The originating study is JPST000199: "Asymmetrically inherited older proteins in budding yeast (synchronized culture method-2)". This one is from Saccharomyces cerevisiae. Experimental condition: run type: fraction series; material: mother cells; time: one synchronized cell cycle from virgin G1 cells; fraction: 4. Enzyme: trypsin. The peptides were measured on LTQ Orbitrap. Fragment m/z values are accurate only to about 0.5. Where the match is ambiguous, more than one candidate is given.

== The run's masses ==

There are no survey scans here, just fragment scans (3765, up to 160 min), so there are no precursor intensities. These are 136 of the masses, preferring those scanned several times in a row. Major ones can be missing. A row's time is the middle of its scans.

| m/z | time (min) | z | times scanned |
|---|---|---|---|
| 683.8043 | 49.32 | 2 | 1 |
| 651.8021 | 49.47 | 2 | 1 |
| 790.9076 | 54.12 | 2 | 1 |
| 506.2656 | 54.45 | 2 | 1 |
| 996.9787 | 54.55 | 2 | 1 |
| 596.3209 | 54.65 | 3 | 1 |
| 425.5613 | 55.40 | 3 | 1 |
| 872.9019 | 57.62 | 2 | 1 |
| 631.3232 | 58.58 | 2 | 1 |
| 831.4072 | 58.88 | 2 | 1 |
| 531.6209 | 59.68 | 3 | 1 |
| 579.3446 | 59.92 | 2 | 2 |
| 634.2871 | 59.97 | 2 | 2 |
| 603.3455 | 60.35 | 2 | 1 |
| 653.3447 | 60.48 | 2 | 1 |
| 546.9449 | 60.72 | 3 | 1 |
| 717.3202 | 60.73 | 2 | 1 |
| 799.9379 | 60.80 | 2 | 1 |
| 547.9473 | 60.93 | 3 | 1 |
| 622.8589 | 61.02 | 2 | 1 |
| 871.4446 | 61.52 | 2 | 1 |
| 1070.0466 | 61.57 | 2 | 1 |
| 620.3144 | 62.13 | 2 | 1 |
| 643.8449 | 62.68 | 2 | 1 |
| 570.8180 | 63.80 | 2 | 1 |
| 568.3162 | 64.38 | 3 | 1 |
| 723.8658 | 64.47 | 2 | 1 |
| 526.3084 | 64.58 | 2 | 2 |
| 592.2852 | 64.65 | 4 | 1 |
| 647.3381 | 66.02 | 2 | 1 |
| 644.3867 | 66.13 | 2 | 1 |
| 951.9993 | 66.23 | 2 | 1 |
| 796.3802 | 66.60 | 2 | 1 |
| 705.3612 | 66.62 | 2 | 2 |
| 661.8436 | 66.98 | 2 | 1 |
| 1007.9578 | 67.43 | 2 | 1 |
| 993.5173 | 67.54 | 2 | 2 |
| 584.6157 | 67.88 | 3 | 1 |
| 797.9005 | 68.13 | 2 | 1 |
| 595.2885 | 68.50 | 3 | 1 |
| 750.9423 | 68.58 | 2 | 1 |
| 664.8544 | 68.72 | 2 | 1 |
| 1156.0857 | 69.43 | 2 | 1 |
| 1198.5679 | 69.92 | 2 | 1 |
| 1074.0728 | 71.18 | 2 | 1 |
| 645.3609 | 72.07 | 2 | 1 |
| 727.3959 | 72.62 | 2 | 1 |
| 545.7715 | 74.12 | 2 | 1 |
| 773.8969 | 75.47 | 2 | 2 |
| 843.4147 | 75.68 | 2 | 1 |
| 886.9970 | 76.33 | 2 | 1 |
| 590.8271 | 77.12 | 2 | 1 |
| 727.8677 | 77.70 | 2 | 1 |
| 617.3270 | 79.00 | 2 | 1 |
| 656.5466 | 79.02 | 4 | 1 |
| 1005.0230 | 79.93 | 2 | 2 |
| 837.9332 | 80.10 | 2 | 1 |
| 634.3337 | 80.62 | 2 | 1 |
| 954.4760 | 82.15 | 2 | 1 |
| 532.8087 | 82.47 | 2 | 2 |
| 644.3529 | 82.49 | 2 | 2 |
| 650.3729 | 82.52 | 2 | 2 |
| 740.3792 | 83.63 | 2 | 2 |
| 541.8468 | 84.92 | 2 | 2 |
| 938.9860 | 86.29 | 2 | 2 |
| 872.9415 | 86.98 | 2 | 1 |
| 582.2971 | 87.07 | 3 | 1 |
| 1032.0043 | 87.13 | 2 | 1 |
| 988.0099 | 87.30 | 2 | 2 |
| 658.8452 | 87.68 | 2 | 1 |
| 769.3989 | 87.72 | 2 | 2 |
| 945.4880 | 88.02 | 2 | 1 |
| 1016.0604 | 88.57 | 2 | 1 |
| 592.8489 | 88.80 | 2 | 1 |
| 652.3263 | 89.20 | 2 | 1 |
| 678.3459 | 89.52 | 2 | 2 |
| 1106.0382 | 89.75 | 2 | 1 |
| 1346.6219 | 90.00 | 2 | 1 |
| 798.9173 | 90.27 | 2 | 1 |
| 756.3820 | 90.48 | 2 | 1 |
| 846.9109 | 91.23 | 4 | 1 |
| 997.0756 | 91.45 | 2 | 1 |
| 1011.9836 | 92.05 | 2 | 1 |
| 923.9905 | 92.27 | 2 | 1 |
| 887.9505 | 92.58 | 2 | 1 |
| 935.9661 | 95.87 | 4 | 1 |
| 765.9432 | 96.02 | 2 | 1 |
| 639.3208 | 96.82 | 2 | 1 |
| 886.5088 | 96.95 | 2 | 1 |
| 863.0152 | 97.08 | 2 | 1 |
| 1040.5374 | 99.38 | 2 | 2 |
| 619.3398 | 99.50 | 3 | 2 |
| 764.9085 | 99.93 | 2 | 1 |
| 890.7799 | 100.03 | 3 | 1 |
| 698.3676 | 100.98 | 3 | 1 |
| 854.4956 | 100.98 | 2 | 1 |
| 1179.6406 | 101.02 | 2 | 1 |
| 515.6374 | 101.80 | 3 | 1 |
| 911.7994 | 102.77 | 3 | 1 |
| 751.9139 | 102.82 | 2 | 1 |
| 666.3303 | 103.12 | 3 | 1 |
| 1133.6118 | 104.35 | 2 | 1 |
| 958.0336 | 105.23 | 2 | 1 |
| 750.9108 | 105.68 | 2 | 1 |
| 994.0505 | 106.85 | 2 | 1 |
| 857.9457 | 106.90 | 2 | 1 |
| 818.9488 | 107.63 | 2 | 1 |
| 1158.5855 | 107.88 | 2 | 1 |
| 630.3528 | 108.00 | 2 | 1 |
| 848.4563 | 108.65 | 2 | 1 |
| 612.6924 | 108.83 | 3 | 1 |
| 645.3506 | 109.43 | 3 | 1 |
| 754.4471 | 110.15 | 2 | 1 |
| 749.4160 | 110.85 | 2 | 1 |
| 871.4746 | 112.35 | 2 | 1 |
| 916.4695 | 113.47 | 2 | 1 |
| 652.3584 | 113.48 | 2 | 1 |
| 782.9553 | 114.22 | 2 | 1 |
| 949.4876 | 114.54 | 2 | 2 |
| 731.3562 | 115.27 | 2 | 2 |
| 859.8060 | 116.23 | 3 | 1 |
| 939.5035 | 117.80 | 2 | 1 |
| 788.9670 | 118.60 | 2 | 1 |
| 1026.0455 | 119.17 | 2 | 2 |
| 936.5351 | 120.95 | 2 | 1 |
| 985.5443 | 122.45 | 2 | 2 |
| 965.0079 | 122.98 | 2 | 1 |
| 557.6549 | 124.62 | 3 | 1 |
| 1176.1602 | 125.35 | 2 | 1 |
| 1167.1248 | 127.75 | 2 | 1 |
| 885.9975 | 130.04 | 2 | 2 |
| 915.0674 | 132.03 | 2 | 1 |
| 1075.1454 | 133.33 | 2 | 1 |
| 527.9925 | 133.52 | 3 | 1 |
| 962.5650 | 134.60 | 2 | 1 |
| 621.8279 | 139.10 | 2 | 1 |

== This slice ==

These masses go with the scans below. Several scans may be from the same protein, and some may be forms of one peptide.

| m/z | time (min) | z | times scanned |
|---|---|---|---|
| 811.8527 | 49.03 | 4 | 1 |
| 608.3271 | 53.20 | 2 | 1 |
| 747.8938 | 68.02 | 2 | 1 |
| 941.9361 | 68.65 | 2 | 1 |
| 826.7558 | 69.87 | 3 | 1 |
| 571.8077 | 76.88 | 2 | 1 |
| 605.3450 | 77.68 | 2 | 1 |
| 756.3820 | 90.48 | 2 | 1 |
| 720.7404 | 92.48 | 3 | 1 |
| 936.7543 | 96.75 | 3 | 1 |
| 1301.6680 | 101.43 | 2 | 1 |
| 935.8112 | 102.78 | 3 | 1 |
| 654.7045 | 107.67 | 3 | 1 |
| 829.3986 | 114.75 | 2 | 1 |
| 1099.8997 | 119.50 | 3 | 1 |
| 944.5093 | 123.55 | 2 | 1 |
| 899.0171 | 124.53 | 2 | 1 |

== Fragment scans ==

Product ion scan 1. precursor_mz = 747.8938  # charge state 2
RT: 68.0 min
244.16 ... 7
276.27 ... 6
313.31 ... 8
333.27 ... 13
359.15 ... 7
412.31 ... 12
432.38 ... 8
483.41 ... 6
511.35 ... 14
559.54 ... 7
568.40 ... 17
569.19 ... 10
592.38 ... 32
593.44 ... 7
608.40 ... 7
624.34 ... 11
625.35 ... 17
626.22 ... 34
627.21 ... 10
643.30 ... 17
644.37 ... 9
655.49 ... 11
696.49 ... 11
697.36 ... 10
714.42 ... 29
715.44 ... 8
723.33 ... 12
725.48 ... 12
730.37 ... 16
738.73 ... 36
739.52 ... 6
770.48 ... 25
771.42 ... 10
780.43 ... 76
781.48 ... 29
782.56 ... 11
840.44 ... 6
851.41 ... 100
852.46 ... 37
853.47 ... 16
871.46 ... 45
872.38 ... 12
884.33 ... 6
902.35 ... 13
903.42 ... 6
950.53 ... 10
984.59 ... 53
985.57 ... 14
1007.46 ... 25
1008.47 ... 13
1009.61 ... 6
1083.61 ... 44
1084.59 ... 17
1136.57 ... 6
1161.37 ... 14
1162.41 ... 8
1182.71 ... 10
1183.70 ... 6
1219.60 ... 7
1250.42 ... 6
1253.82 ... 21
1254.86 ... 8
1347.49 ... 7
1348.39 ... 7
Matches:
1) LQAVVLTDSYETR 0.99
Source protein: Translation initiation factor eIF2B subunit epsilon (GCD6, P32501)
Fragment ions: y8 at 984.59, y7 at 871.46, y9 at 1083.61, precursor-H2O++ at 738.73, y6 at 770.48, y11 at 1253.82, y4 at 568.40, y9 13C at 1084.59, b5 at 511.35, y8 13C at 985.57, y7 13C at 872.38, b7 at 725.48, b4 at 412.31, y5 at 655.49, y10 at 1182.71, y6 13C at 771.42, y11 13C at 1254.86, b3 at 313.31, b11 at 1219.60, a5 at 483.41, y2 at 276.27, b8 at 840.44, y10 13C at 1183.70

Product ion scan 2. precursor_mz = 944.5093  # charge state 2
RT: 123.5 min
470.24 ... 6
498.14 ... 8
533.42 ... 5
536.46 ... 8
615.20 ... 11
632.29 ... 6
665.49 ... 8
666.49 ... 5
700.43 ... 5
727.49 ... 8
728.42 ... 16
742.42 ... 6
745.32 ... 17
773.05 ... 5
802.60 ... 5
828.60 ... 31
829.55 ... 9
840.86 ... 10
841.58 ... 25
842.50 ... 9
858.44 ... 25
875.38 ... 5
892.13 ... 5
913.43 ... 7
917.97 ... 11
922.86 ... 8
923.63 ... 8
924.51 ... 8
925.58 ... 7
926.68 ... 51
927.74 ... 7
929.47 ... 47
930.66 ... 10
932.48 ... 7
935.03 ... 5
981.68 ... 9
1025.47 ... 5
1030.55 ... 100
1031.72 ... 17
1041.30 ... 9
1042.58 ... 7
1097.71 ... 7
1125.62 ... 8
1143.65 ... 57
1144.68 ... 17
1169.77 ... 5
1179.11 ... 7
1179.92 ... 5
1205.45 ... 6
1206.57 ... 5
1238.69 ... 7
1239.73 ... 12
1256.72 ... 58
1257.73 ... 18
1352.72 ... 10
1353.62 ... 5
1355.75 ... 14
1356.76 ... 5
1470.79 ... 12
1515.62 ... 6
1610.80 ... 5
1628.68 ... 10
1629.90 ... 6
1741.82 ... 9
Matches:
1) VGNFDVLLTTYEYIIK 0.99
Source protein: Nuclear protein STH1/NPS1 (STH1, P32597)
Fragment ions: y8 at 1030.55, y10 at 1256.72, y9 at 1143.65, y7 at 929.47, y6 at 828.60, b8 at 858.44, y10 13C at 1257.73, y9 13C at 1144.68, y8 13C at 1031.72, b7 at 745.32, b7-NH3 at 728.42, y11 at 1355.75, y12 at 1470.79, y10-NH3 at 1239.73, b6-NH3 at 615.20, y7 13C at 930.66, b14 at 1628.68, b12 at 1352.72, b15 at 1741.82, y6 13C at 829.55, y9-H2O at 1125.62, y4 at 536.46, y5 at 665.49, b10-H2O at 1042.58, y10-H2O at 1238.69, b13 at 1515.62, b6 at 632.29, b12 13C at 1353.62, b14-H2O at 1610.80, y11 13C at 1356.76

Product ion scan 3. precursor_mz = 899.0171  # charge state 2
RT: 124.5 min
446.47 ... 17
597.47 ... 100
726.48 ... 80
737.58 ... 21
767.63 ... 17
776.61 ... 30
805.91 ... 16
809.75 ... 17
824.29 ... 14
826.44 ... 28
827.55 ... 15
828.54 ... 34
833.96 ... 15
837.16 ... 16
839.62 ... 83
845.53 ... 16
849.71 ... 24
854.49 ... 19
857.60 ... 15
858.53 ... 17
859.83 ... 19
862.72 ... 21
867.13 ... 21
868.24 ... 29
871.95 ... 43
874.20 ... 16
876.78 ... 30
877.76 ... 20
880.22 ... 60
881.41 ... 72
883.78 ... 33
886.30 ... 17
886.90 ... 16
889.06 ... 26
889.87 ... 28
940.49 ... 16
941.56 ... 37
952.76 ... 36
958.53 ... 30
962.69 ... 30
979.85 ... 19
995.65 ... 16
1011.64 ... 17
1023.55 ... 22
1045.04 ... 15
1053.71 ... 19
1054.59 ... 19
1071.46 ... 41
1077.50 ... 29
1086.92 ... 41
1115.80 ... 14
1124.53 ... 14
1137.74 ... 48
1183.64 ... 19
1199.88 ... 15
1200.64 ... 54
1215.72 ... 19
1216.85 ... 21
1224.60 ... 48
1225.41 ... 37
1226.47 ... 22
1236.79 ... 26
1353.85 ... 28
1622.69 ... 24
Matches:
1) QAFDVVNAILEPVLLR 0.99
Source protein: DNA repair protein RAD5 (RAD5, P32849)
Fragment ions: y5 at 597.47, y7 at 839.62, y6 at 726.48, b11 at 1200.64, y10 at 1137.74, y8 at 952.76, b9 at 958.53, y11 at 1236.79, y9 at 1023.55, b11-NH3 at 1183.64, b8 at 845.53, b9-H2O at 940.49

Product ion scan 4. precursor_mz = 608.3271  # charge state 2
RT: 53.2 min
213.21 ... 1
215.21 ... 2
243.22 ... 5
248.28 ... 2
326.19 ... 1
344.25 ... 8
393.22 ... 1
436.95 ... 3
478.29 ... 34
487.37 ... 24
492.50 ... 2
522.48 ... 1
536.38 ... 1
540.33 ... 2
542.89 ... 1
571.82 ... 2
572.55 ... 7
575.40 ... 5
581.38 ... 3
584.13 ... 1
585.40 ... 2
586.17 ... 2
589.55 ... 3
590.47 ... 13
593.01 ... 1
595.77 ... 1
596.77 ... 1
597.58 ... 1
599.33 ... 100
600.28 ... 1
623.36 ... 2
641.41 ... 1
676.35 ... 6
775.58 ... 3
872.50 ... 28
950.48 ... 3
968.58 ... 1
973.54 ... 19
Matches:
1) IETPVTPTETK 0.99
Source protein: Coronin-like protein (CRN1, Q06440)
Fragment ions: precursor-H2O++ at 599.33, y4 at 478.29, y8 at 872.50, y9++ at 487.37, y9 at 973.54, b3 at 344.25, y6 at 676.35, y5 at 575.40, b2 at 243.22, y7 at 775.58, b9-H2O at 950.48, y8++ at 436.95, a2 at 215.21, b5 at 540.33, b6 at 641.41, b9 at 968.58

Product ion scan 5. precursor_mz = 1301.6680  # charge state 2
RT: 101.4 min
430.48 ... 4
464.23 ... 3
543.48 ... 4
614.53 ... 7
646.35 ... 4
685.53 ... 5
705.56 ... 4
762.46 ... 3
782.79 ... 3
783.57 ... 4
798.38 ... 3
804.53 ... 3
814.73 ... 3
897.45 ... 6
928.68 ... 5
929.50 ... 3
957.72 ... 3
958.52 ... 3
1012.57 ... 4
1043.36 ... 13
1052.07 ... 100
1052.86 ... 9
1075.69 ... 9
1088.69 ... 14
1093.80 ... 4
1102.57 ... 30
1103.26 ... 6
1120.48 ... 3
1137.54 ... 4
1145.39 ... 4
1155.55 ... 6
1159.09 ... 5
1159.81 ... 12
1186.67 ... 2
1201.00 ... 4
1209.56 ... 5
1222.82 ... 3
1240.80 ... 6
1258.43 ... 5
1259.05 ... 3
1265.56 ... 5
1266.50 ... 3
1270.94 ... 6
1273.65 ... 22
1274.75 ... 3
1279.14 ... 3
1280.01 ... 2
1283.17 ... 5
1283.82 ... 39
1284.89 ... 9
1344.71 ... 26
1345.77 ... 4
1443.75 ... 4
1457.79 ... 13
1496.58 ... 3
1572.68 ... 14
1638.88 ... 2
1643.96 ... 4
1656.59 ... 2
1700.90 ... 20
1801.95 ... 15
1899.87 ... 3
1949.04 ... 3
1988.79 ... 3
Matches:
1) LATLTPGFTGADIANAC(cam)NEAALIAAR 0.99
Source protein: Mitochondrial inner membrane m-AAA protease component YTA10 (AFG3, P39925)
Fragment ions: y21++ at 1052.07, y22++ at 1102.57, y13 at 1344.71, y12 at 1273.65, y17 at 1700.90, y18 at 1801.95, y15 at 1572.68, y10 at 1088.69, y14 at 1457.79, y21-H2O++ at 1043.36, y11 at 1159.81, y6 at 614.53, b13-H2O at 1240.80, y24++ at 1209.56, y23++ at 1159.09, y7 at 685.53, y9 at 928.68, y5 at 543.48, y16 at 1643.96, y13 13C at 1345.77, b8-H2O at 783.57, y4 at 430.48, b15 at 1443.75, b11-H2O at 1012.57, y12 13C at 1274.75, y9 13C at 929.50, b19-H2O at 1899.87, y19 at 1949.04

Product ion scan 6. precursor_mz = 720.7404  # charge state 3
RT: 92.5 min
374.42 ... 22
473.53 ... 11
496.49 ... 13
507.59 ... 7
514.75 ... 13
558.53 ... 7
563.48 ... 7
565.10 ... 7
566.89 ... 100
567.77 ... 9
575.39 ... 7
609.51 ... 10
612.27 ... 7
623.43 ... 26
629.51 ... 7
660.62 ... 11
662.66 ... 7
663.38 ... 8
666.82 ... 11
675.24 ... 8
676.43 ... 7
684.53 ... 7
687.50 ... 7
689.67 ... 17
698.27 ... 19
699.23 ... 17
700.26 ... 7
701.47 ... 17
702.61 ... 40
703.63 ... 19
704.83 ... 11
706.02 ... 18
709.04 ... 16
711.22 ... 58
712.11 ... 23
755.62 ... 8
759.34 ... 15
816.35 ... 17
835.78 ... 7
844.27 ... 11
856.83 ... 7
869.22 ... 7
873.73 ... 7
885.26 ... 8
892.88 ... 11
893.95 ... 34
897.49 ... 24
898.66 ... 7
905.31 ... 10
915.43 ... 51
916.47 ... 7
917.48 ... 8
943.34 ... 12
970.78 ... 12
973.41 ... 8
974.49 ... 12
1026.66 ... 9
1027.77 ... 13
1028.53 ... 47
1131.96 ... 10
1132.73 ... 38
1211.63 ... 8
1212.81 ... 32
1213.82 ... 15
Matches:
1) VIC(cam)ASEVGVIPIENSLVVQK(+6) 0.90
Source protein: Glutamate synthase [NADH] (GLT1, Q12680)
Fragment ions: y10++ at 566.89, b9 at 915.43, b10 at 1028.53, y10 at 1132.73, y11++ at 623.43, b9-H2O at 897.49, y13++ at 701.47, b8 at 816.35, b7 at 759.34, b10++ at 514.75, y18++ at 974.49, y5-NH3 at 575.39, b9 13C at 916.47, b11++ at 563.48, b13++ at 684.53, b9-H2O 13C at 898.66

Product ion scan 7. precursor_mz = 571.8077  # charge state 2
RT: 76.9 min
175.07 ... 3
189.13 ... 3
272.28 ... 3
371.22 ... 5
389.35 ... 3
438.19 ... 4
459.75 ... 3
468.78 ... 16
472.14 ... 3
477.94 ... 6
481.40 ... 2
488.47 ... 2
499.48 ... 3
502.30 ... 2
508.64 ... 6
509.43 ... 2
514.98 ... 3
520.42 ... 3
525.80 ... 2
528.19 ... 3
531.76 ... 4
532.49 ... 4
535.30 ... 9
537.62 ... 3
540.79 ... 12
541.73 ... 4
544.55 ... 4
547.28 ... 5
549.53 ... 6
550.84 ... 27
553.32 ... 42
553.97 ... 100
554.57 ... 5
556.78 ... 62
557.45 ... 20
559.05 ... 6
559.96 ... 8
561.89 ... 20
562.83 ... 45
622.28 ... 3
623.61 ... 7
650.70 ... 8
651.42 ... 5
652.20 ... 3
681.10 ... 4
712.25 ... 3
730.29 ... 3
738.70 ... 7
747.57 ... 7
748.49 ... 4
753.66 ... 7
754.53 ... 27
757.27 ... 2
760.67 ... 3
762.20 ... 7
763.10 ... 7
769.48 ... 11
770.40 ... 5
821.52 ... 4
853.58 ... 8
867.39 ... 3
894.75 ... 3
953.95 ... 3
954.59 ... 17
Matches:
1) STTVMDILEK(+6) 0.99
Source protein: Dimethyladenosine transferase (DIM1, P41819)
Fragment ions: precursor-H2O++ at 562.83, y6 at 754.53, y8 at 954.59, y8-H2O++ at 468.78, y7 at 853.58, b4-H2O at 371.22, b7 at 748.49, b5 at 520.42, b3-H2O at 272.28, b4 at 389.35, b2 at 189.13, b5-H2O at 502.30

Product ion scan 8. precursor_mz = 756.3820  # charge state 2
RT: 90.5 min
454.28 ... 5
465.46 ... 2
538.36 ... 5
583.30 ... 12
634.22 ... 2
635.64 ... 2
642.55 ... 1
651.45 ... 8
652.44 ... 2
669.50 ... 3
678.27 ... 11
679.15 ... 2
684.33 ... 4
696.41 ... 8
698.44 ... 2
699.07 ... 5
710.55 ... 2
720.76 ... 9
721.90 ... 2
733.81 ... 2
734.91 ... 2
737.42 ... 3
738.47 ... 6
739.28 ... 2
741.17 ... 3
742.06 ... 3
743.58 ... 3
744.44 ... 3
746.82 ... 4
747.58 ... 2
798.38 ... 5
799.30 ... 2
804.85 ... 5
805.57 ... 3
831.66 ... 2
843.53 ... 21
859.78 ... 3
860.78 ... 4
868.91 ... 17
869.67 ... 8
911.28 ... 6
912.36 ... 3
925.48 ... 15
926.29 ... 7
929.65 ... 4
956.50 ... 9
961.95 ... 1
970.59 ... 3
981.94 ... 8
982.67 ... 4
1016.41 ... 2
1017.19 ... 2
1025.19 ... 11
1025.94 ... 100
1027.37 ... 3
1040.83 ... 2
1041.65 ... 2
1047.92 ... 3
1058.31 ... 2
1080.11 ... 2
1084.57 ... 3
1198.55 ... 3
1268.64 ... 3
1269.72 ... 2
Matches:
1) ELANQIFIEC(cam)FK 0.99
Source protein: ATP-dependent RNA helicase ROK1 (ROK1, P45818)
Fragment ions: y6 at 843.53, y4 at 583.30, y7 at 956.50, b6-H2O at 651.45, y5 at 696.41, b5-H2O at 538.36, b7-H2O at 798.38, y3 at 454.28, b8 at 929.65, y9 at 1198.55, b6 at 669.50, y8 at 1084.57, b7-H2O 13C at 799.30

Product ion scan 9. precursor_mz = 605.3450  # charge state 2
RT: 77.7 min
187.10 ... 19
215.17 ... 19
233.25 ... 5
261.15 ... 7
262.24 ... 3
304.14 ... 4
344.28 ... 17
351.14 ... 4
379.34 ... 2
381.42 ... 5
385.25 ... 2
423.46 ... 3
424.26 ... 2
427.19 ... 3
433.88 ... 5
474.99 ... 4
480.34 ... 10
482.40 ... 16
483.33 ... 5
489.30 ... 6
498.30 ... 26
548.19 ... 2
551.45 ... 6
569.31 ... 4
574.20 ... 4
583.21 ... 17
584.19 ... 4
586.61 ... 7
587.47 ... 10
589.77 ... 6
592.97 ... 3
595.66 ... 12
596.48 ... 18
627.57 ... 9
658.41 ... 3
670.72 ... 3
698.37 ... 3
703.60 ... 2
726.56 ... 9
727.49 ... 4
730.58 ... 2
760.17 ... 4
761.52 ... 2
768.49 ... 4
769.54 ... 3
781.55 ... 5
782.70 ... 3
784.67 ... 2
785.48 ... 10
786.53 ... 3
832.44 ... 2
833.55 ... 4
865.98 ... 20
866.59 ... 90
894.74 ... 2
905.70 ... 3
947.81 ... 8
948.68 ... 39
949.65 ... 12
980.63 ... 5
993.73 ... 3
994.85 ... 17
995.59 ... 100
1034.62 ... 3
Matches:
1) TIEPAAFVLDK(+6) 0.99
Source protein: Translation initiation factor eIF2B subunit epsilon (GCD6, P32501)
Fragment ions: y9 at 995.59, y8 at 866.59, y9++ at 498.30, b2 at 215.17, a2 at 187.10, precursor-H2O++ at 596.48, b3 at 344.28, b6 at 583.21, y4 at 480.34, y5 at 627.57, y8++ at 433.88, b6 13C at 584.19, y6 at 698.37, y7++ at 385.25

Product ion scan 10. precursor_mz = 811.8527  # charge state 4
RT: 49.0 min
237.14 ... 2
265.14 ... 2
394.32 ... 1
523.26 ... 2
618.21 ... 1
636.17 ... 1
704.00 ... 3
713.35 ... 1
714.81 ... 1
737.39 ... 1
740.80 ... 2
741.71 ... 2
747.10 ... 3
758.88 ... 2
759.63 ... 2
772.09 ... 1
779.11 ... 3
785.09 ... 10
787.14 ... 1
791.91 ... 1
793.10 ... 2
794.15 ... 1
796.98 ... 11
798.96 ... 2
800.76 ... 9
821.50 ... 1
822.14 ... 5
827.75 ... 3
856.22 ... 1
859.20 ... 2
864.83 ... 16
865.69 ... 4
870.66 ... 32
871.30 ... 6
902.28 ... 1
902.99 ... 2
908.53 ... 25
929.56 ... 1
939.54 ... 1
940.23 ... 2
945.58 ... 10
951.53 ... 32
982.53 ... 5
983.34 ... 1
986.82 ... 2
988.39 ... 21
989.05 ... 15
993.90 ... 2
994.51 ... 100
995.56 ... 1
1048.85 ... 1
Matches:
1) TYEEIEQNEHNEEGNGQESAQDEATHKK 0.99
Source protein: Ubiquitin carboxyl-terminal hydrolase 1 (UBP1, P25037)
Fragment ions: y26+++ at 994.51, y25+++ at 951.53, y23+++ at 870.66, y24+++ or b15++ at 908.53, y16++ at 864.83, y21+++ at 785.09, y15++ at 800.76, y22+++ at 827.75, y19+++ at 704.00, a2 at 237.14

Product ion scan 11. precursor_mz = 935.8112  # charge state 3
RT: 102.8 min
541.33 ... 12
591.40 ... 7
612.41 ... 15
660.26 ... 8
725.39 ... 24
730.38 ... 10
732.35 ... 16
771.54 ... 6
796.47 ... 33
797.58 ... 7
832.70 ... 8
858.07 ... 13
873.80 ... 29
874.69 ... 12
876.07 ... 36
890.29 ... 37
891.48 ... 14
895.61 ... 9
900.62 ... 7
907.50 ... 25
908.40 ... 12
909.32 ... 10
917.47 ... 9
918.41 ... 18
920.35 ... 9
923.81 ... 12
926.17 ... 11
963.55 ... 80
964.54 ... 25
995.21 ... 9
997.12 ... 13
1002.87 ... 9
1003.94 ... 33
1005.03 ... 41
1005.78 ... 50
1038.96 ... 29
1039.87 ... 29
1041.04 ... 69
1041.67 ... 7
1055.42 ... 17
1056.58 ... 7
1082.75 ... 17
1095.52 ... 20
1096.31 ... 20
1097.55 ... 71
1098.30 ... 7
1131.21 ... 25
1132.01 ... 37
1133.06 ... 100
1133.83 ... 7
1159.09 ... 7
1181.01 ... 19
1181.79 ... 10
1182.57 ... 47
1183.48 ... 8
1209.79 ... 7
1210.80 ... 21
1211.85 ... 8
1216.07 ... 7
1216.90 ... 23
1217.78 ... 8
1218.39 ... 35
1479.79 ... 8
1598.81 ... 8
Matches:
1) GEAIAVAIAQMSTVDLASC(cam)DHGVVASVK(+6) 0.90
Source protein: H/ACA ribonucleoprotein complex subunit CBF5 (CBF5, P33322)
Fragment ions: y22++ at 1133.06, y21++ at 1097.55, y20++ at 1041.04, y19++ at 1005.78, y23++ at 1182.57, y17++ at 876.07, y24++ at 1218.39, b9 at 796.47, y26+++ at 873.80, b10-NH3 at 907.50, b8 at 725.39, b11 at 1055.42, y14++ or y21+++ at 732.35, b7 at 612.41, b10-NH3 13C at 908.40, b6 at 541.33, y9 at 917.47, b20++ at 1002.87, y16++ at 832.70, b9 13C at 797.58, b11 13C at 1056.58, y6-NH3 at 591.40, y9-NH3 at 900.62

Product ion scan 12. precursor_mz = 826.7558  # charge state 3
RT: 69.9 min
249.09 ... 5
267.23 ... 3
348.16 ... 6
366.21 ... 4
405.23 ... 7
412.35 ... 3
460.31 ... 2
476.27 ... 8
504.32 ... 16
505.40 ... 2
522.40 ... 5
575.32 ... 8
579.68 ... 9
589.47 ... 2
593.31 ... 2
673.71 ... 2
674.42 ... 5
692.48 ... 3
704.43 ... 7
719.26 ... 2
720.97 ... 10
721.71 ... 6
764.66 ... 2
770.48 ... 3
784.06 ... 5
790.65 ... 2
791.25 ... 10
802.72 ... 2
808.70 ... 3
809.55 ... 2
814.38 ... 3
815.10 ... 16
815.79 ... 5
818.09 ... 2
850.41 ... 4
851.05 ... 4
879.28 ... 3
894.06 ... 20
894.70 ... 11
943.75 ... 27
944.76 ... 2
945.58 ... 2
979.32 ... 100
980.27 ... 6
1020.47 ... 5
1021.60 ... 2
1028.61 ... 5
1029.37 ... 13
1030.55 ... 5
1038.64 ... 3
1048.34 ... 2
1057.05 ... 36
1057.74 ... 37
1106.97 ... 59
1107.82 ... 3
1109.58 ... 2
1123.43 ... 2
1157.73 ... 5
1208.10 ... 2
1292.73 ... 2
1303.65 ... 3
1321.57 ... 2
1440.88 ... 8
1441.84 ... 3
Matches:
1) EHVGVAVSC(cam)VPADKPLDDELLSK 0.99
Source protein: Pentafunctional AROM polypeptide (ARO1, P08566)
Fragment ions: y18++ at 979.32, y21++ at 1106.97, y20++ at 1057.05, y17++ at 943.75, y16++ at 894.06, b5-H2O at 504.32, y13++ at 720.97, y10++ at 579.68, b6-H2O at 575.32, y13 at 1440.88, y6 at 704.43, b4-H2O at 405.23, b3-H2O at 348.16, b7-H2O at 674.42, y19++ at 1028.61, b5 at 522.40, b2-H2O at 249.09, b3 at 366.21, y15++ at 850.41, b13-H2O at 1303.65, b7 at 692.48, y13 13C at 1441.84, b10 at 1038.64, b2 at 267.23, y14++ at 770.48, b5-H2O 13C at 505.40, y5 at 589.47, b6 at 593.31, b13 at 1321.57, y4 at 460.31

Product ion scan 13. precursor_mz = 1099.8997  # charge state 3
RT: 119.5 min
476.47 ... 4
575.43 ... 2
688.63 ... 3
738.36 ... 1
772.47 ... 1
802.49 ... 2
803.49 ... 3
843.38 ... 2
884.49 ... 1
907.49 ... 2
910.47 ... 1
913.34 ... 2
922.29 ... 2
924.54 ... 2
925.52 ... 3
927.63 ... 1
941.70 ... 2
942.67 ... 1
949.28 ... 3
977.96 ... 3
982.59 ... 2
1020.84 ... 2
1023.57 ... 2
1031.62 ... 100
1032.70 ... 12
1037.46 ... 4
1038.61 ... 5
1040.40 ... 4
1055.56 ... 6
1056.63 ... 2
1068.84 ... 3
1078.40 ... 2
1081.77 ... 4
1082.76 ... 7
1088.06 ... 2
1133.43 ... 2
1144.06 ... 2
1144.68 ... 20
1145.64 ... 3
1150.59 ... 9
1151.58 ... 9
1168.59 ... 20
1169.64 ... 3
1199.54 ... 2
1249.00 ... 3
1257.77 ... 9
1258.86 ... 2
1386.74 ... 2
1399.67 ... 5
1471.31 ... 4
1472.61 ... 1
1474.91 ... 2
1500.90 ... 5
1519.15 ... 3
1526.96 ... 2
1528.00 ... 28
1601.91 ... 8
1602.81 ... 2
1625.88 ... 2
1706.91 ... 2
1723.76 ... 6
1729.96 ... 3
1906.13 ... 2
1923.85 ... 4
Matches:
1) YWPILEPSVSQLIVQQANEQMATNEAIPK 0.90
Source protein: Tricalbin-1 (TCB1, Q12466)
Fragment ions: b27++ at 1528.00, a10 at 1144.68, y13-NH3 at 1399.67, b26++ at 1471.31, y23++ at 1249.00, y27++ at 1474.91, b13 at 1526.96, b6 at 802.49, b14 at 1625.88

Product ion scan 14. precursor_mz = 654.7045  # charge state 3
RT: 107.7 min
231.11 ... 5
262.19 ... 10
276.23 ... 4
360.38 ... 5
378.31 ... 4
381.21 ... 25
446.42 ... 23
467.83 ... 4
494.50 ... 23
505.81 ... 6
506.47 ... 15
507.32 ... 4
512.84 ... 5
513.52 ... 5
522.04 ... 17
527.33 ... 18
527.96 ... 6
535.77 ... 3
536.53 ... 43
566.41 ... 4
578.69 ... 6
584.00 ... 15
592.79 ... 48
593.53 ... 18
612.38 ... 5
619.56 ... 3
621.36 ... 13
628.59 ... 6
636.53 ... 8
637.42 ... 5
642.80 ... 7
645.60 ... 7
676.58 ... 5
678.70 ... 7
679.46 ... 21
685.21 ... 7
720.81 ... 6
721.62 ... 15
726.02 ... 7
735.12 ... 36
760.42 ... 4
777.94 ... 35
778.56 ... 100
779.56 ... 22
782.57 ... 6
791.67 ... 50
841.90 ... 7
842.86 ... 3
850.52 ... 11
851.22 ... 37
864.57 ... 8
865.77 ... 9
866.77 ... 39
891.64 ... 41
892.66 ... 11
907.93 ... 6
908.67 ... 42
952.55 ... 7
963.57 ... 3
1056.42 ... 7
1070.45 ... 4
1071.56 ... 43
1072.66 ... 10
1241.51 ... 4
Matches:
1) TEFK(+6)PFDSLIGQVILDK(+6) 0.99
Source protein: tRNA (guanine(37)-N(1))-methyltransferase (TRM5, P38793)
Fragment ions: y7 at 778.56, b14++ at 791.67, b10++ at 592.79, b9++ at 536.53, b9 at 1071.56, y8 at 891.64, y15++ at 866.77, b13++ at 735.12, y3 at 381.21, y8++ at 446.42, y4 at 494.50, y7 13C at 779.56, y5 at 593.53, b9-H2O++ at 527.33, y6 at 721.62, b10-H2O++ at 584.00, b11++ or y16+++ at 621.36, y8 13C at 892.66, b9 13C at 1072.66, b2 at 231.11, b3 at 378.31

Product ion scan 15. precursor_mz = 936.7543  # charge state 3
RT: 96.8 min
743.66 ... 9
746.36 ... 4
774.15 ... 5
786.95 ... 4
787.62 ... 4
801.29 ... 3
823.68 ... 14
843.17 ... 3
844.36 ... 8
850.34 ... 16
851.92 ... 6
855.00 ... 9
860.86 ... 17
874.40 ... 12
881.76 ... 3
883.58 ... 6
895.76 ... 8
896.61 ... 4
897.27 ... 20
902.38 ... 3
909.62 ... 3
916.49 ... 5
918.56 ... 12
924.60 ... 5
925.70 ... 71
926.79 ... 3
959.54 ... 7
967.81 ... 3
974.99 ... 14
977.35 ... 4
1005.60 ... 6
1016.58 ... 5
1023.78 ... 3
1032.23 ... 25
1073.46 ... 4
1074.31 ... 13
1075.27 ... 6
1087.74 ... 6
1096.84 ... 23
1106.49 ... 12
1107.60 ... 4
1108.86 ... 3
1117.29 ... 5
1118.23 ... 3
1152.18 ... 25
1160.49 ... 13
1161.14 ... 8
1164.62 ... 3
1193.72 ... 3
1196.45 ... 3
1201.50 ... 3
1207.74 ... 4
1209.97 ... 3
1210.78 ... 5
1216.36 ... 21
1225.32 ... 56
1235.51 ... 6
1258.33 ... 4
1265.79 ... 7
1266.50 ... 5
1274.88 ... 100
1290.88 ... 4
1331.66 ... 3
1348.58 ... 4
Matches:
1) FIVEQENVGFC(cam)HLETMSC(cam)FGEFK 0.99
Source protein: Histidine biosynthesis trifunctional protein (HIS4, P00815)
Fragment ions: y21++ at 1274.88, y15++ at 925.70, y20++ at 1225.32, y17++ at 1032.23, y18++ at 1096.84, y14++ at 897.27, y21+++ at 850.34, y16++ at 974.99, y13++ at 823.68, y19++ at 1160.49, y7 at 874.40, y9 at 1106.49, y12++ at 743.66, b8 at 959.54, y10 at 1235.51, b14++ at 851.92, b9 at 1016.58, b6 at 746.36, y11 at 1348.58, y9 13C at 1107.60

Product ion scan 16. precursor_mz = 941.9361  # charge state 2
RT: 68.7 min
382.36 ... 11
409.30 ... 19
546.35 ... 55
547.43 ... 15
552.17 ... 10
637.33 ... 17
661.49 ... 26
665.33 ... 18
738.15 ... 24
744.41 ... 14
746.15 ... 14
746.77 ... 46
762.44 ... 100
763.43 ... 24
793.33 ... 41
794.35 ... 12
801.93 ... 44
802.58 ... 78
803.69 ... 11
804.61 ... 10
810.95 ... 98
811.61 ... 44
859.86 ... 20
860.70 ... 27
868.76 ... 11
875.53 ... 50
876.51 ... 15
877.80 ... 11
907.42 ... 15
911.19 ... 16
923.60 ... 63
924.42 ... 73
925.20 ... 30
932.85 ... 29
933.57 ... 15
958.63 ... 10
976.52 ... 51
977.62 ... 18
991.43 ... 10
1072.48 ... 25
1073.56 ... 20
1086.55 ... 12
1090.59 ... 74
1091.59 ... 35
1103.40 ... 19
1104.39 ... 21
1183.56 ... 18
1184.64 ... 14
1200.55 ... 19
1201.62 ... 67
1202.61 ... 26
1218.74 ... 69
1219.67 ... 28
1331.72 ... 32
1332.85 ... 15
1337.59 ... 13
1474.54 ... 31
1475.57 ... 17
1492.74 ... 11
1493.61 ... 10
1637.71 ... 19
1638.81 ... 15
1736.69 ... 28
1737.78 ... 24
Matches:
1) FDEC(cam)IQNTITDHYVK 0.99
Source protein: Glutathione reductase (GLR1, P41921)
Fragment ions: y6 at 762.44, y13++ at 810.95, y9 at 1090.59, y10 at 1218.74, y10-NH3 at 1201.62, y4 at 546.35, y8 at 976.52, y7 at 875.53, y12++ at 746.77, b6 at 793.33, y9 13C at 1091.59, y11 at 1331.72, b12 at 1474.54, precursor-H2O++ at 932.85, y10 13C at 1219.67, b14 at 1736.69, y5 at 661.49, y10-NH3 13C at 1202.61, y6 13C at 763.43, b14 13C at 1737.78, y3 at 409.30, b13 at 1637.71, y8 13C at 977.62, b5 at 665.33, b12 13C at 1475.57, a5 at 637.33, b7 at 907.42, y11 13C at 1332.85, y4 13C at 547.43, b13 13C at 1638.81, y7 13C at 876.51, y6-H2O at 744.41, b11 at 1337.59, b6 13C at 794.35, b8-NH3 at 991.43, b4 at 552.17, y8-H2O at 958.63

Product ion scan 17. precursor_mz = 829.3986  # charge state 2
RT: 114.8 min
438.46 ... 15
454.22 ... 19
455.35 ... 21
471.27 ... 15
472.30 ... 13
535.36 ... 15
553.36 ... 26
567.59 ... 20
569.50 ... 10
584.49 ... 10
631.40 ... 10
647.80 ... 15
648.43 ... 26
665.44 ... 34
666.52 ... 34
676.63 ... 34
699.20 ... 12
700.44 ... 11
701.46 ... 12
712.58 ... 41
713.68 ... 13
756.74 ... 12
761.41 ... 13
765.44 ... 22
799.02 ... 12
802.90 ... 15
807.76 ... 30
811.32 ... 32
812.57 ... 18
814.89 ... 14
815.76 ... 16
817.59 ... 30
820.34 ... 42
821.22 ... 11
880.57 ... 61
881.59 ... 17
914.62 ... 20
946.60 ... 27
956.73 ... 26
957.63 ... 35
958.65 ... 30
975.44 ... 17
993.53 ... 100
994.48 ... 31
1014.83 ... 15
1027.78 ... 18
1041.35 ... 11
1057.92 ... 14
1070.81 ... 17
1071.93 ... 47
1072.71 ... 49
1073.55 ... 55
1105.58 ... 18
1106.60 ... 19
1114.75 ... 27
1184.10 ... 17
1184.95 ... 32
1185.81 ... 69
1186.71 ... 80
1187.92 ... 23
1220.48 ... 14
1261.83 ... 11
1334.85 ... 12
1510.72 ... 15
Matches:
1) C(cam)YNNIIDVIDSFGK 0.99
Source protein: Bud site selection protein 3 (BUD3, P25558)
Fragment ions: y9 at 993.53, y8 at 880.57, precursor-H2O++ at 820.34, y6 at 666.52, b5 at 665.44, y9 13C at 994.48, y5 at 553.36, b5-NH3 or y6-H2O at 648.43, y7 at 765.44, y10 at 1106.60, b9 at 1105.58, y8 13C at 881.59, y4 at 438.46, b4-NH3 or y5-H2O at 535.36, b10 or y11 at 1220.48, b6-NH3 at 761.41, y12 at 1334.85

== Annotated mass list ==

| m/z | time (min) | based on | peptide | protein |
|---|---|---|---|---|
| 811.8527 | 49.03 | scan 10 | TYEEIEQNEHNEEGNGQESAQDEATHKK | UBP1 |
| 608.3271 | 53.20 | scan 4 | IETPVTPTETK | CRN1 |
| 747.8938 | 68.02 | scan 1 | LQAVVLTDSYETR | GCD6 |
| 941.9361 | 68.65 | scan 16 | FDEC(cam)IQNTITDHYVK | GLR1 |
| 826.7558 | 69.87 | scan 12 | EHVGVAVSC(cam)VPADKPLDDELLSK | ARO1 |
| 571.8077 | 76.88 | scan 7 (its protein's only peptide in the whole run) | STTVMDILEK(+6) | DIM1 (rests on one peptide) |
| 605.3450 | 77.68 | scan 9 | TIEPAAFVLDK(+6) | GCD6 |
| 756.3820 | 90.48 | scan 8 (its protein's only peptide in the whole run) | ELANQIFIEC(cam)FK | ROK1 (rests on one peptide) |
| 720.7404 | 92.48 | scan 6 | VIC(cam)ASEVGVIPIENSLVVQK(+6) | GLT1 |
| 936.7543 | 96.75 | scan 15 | FIVEQENVGFC(cam)HLETMSC(cam)FGEFK | HIS4 |
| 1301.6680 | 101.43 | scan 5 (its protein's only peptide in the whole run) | LATLTPGFTGADIANAC(cam)NEAALIAAR | AFG3 (rests on one peptide) |
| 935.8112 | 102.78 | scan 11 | GEAIAVAIAQMSTVDLASC(cam)DHGVVASVK(+6) | CBF5 |
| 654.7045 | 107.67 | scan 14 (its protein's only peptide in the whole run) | TEFK(+6)PFDSLIGQVILDK(+6) | TRM5 (rests on one peptide) |
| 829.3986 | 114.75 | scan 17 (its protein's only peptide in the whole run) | C(cam)YNNIIDVIDSFGK | BUD3 (rests on one peptide) |
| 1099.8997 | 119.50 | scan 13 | YWPILEPSVSQLIVQQANEQMATNEAIPK | TCB1 |
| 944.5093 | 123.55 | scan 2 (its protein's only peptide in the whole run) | VGNFDVLLTTYEYIIK | STH1 (rests on one peptide) |
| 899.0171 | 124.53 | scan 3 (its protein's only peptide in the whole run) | QAFDVVNAILEPVLLR | RAD5 (rests on one peptide) |

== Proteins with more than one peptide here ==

- Scans 1 and 9: 2 peptides of Translation initiation factor eIF2B subunit epsilon (GCD6, P32501). These scans cover residues 27-39 and 179-189 of its 712 residues.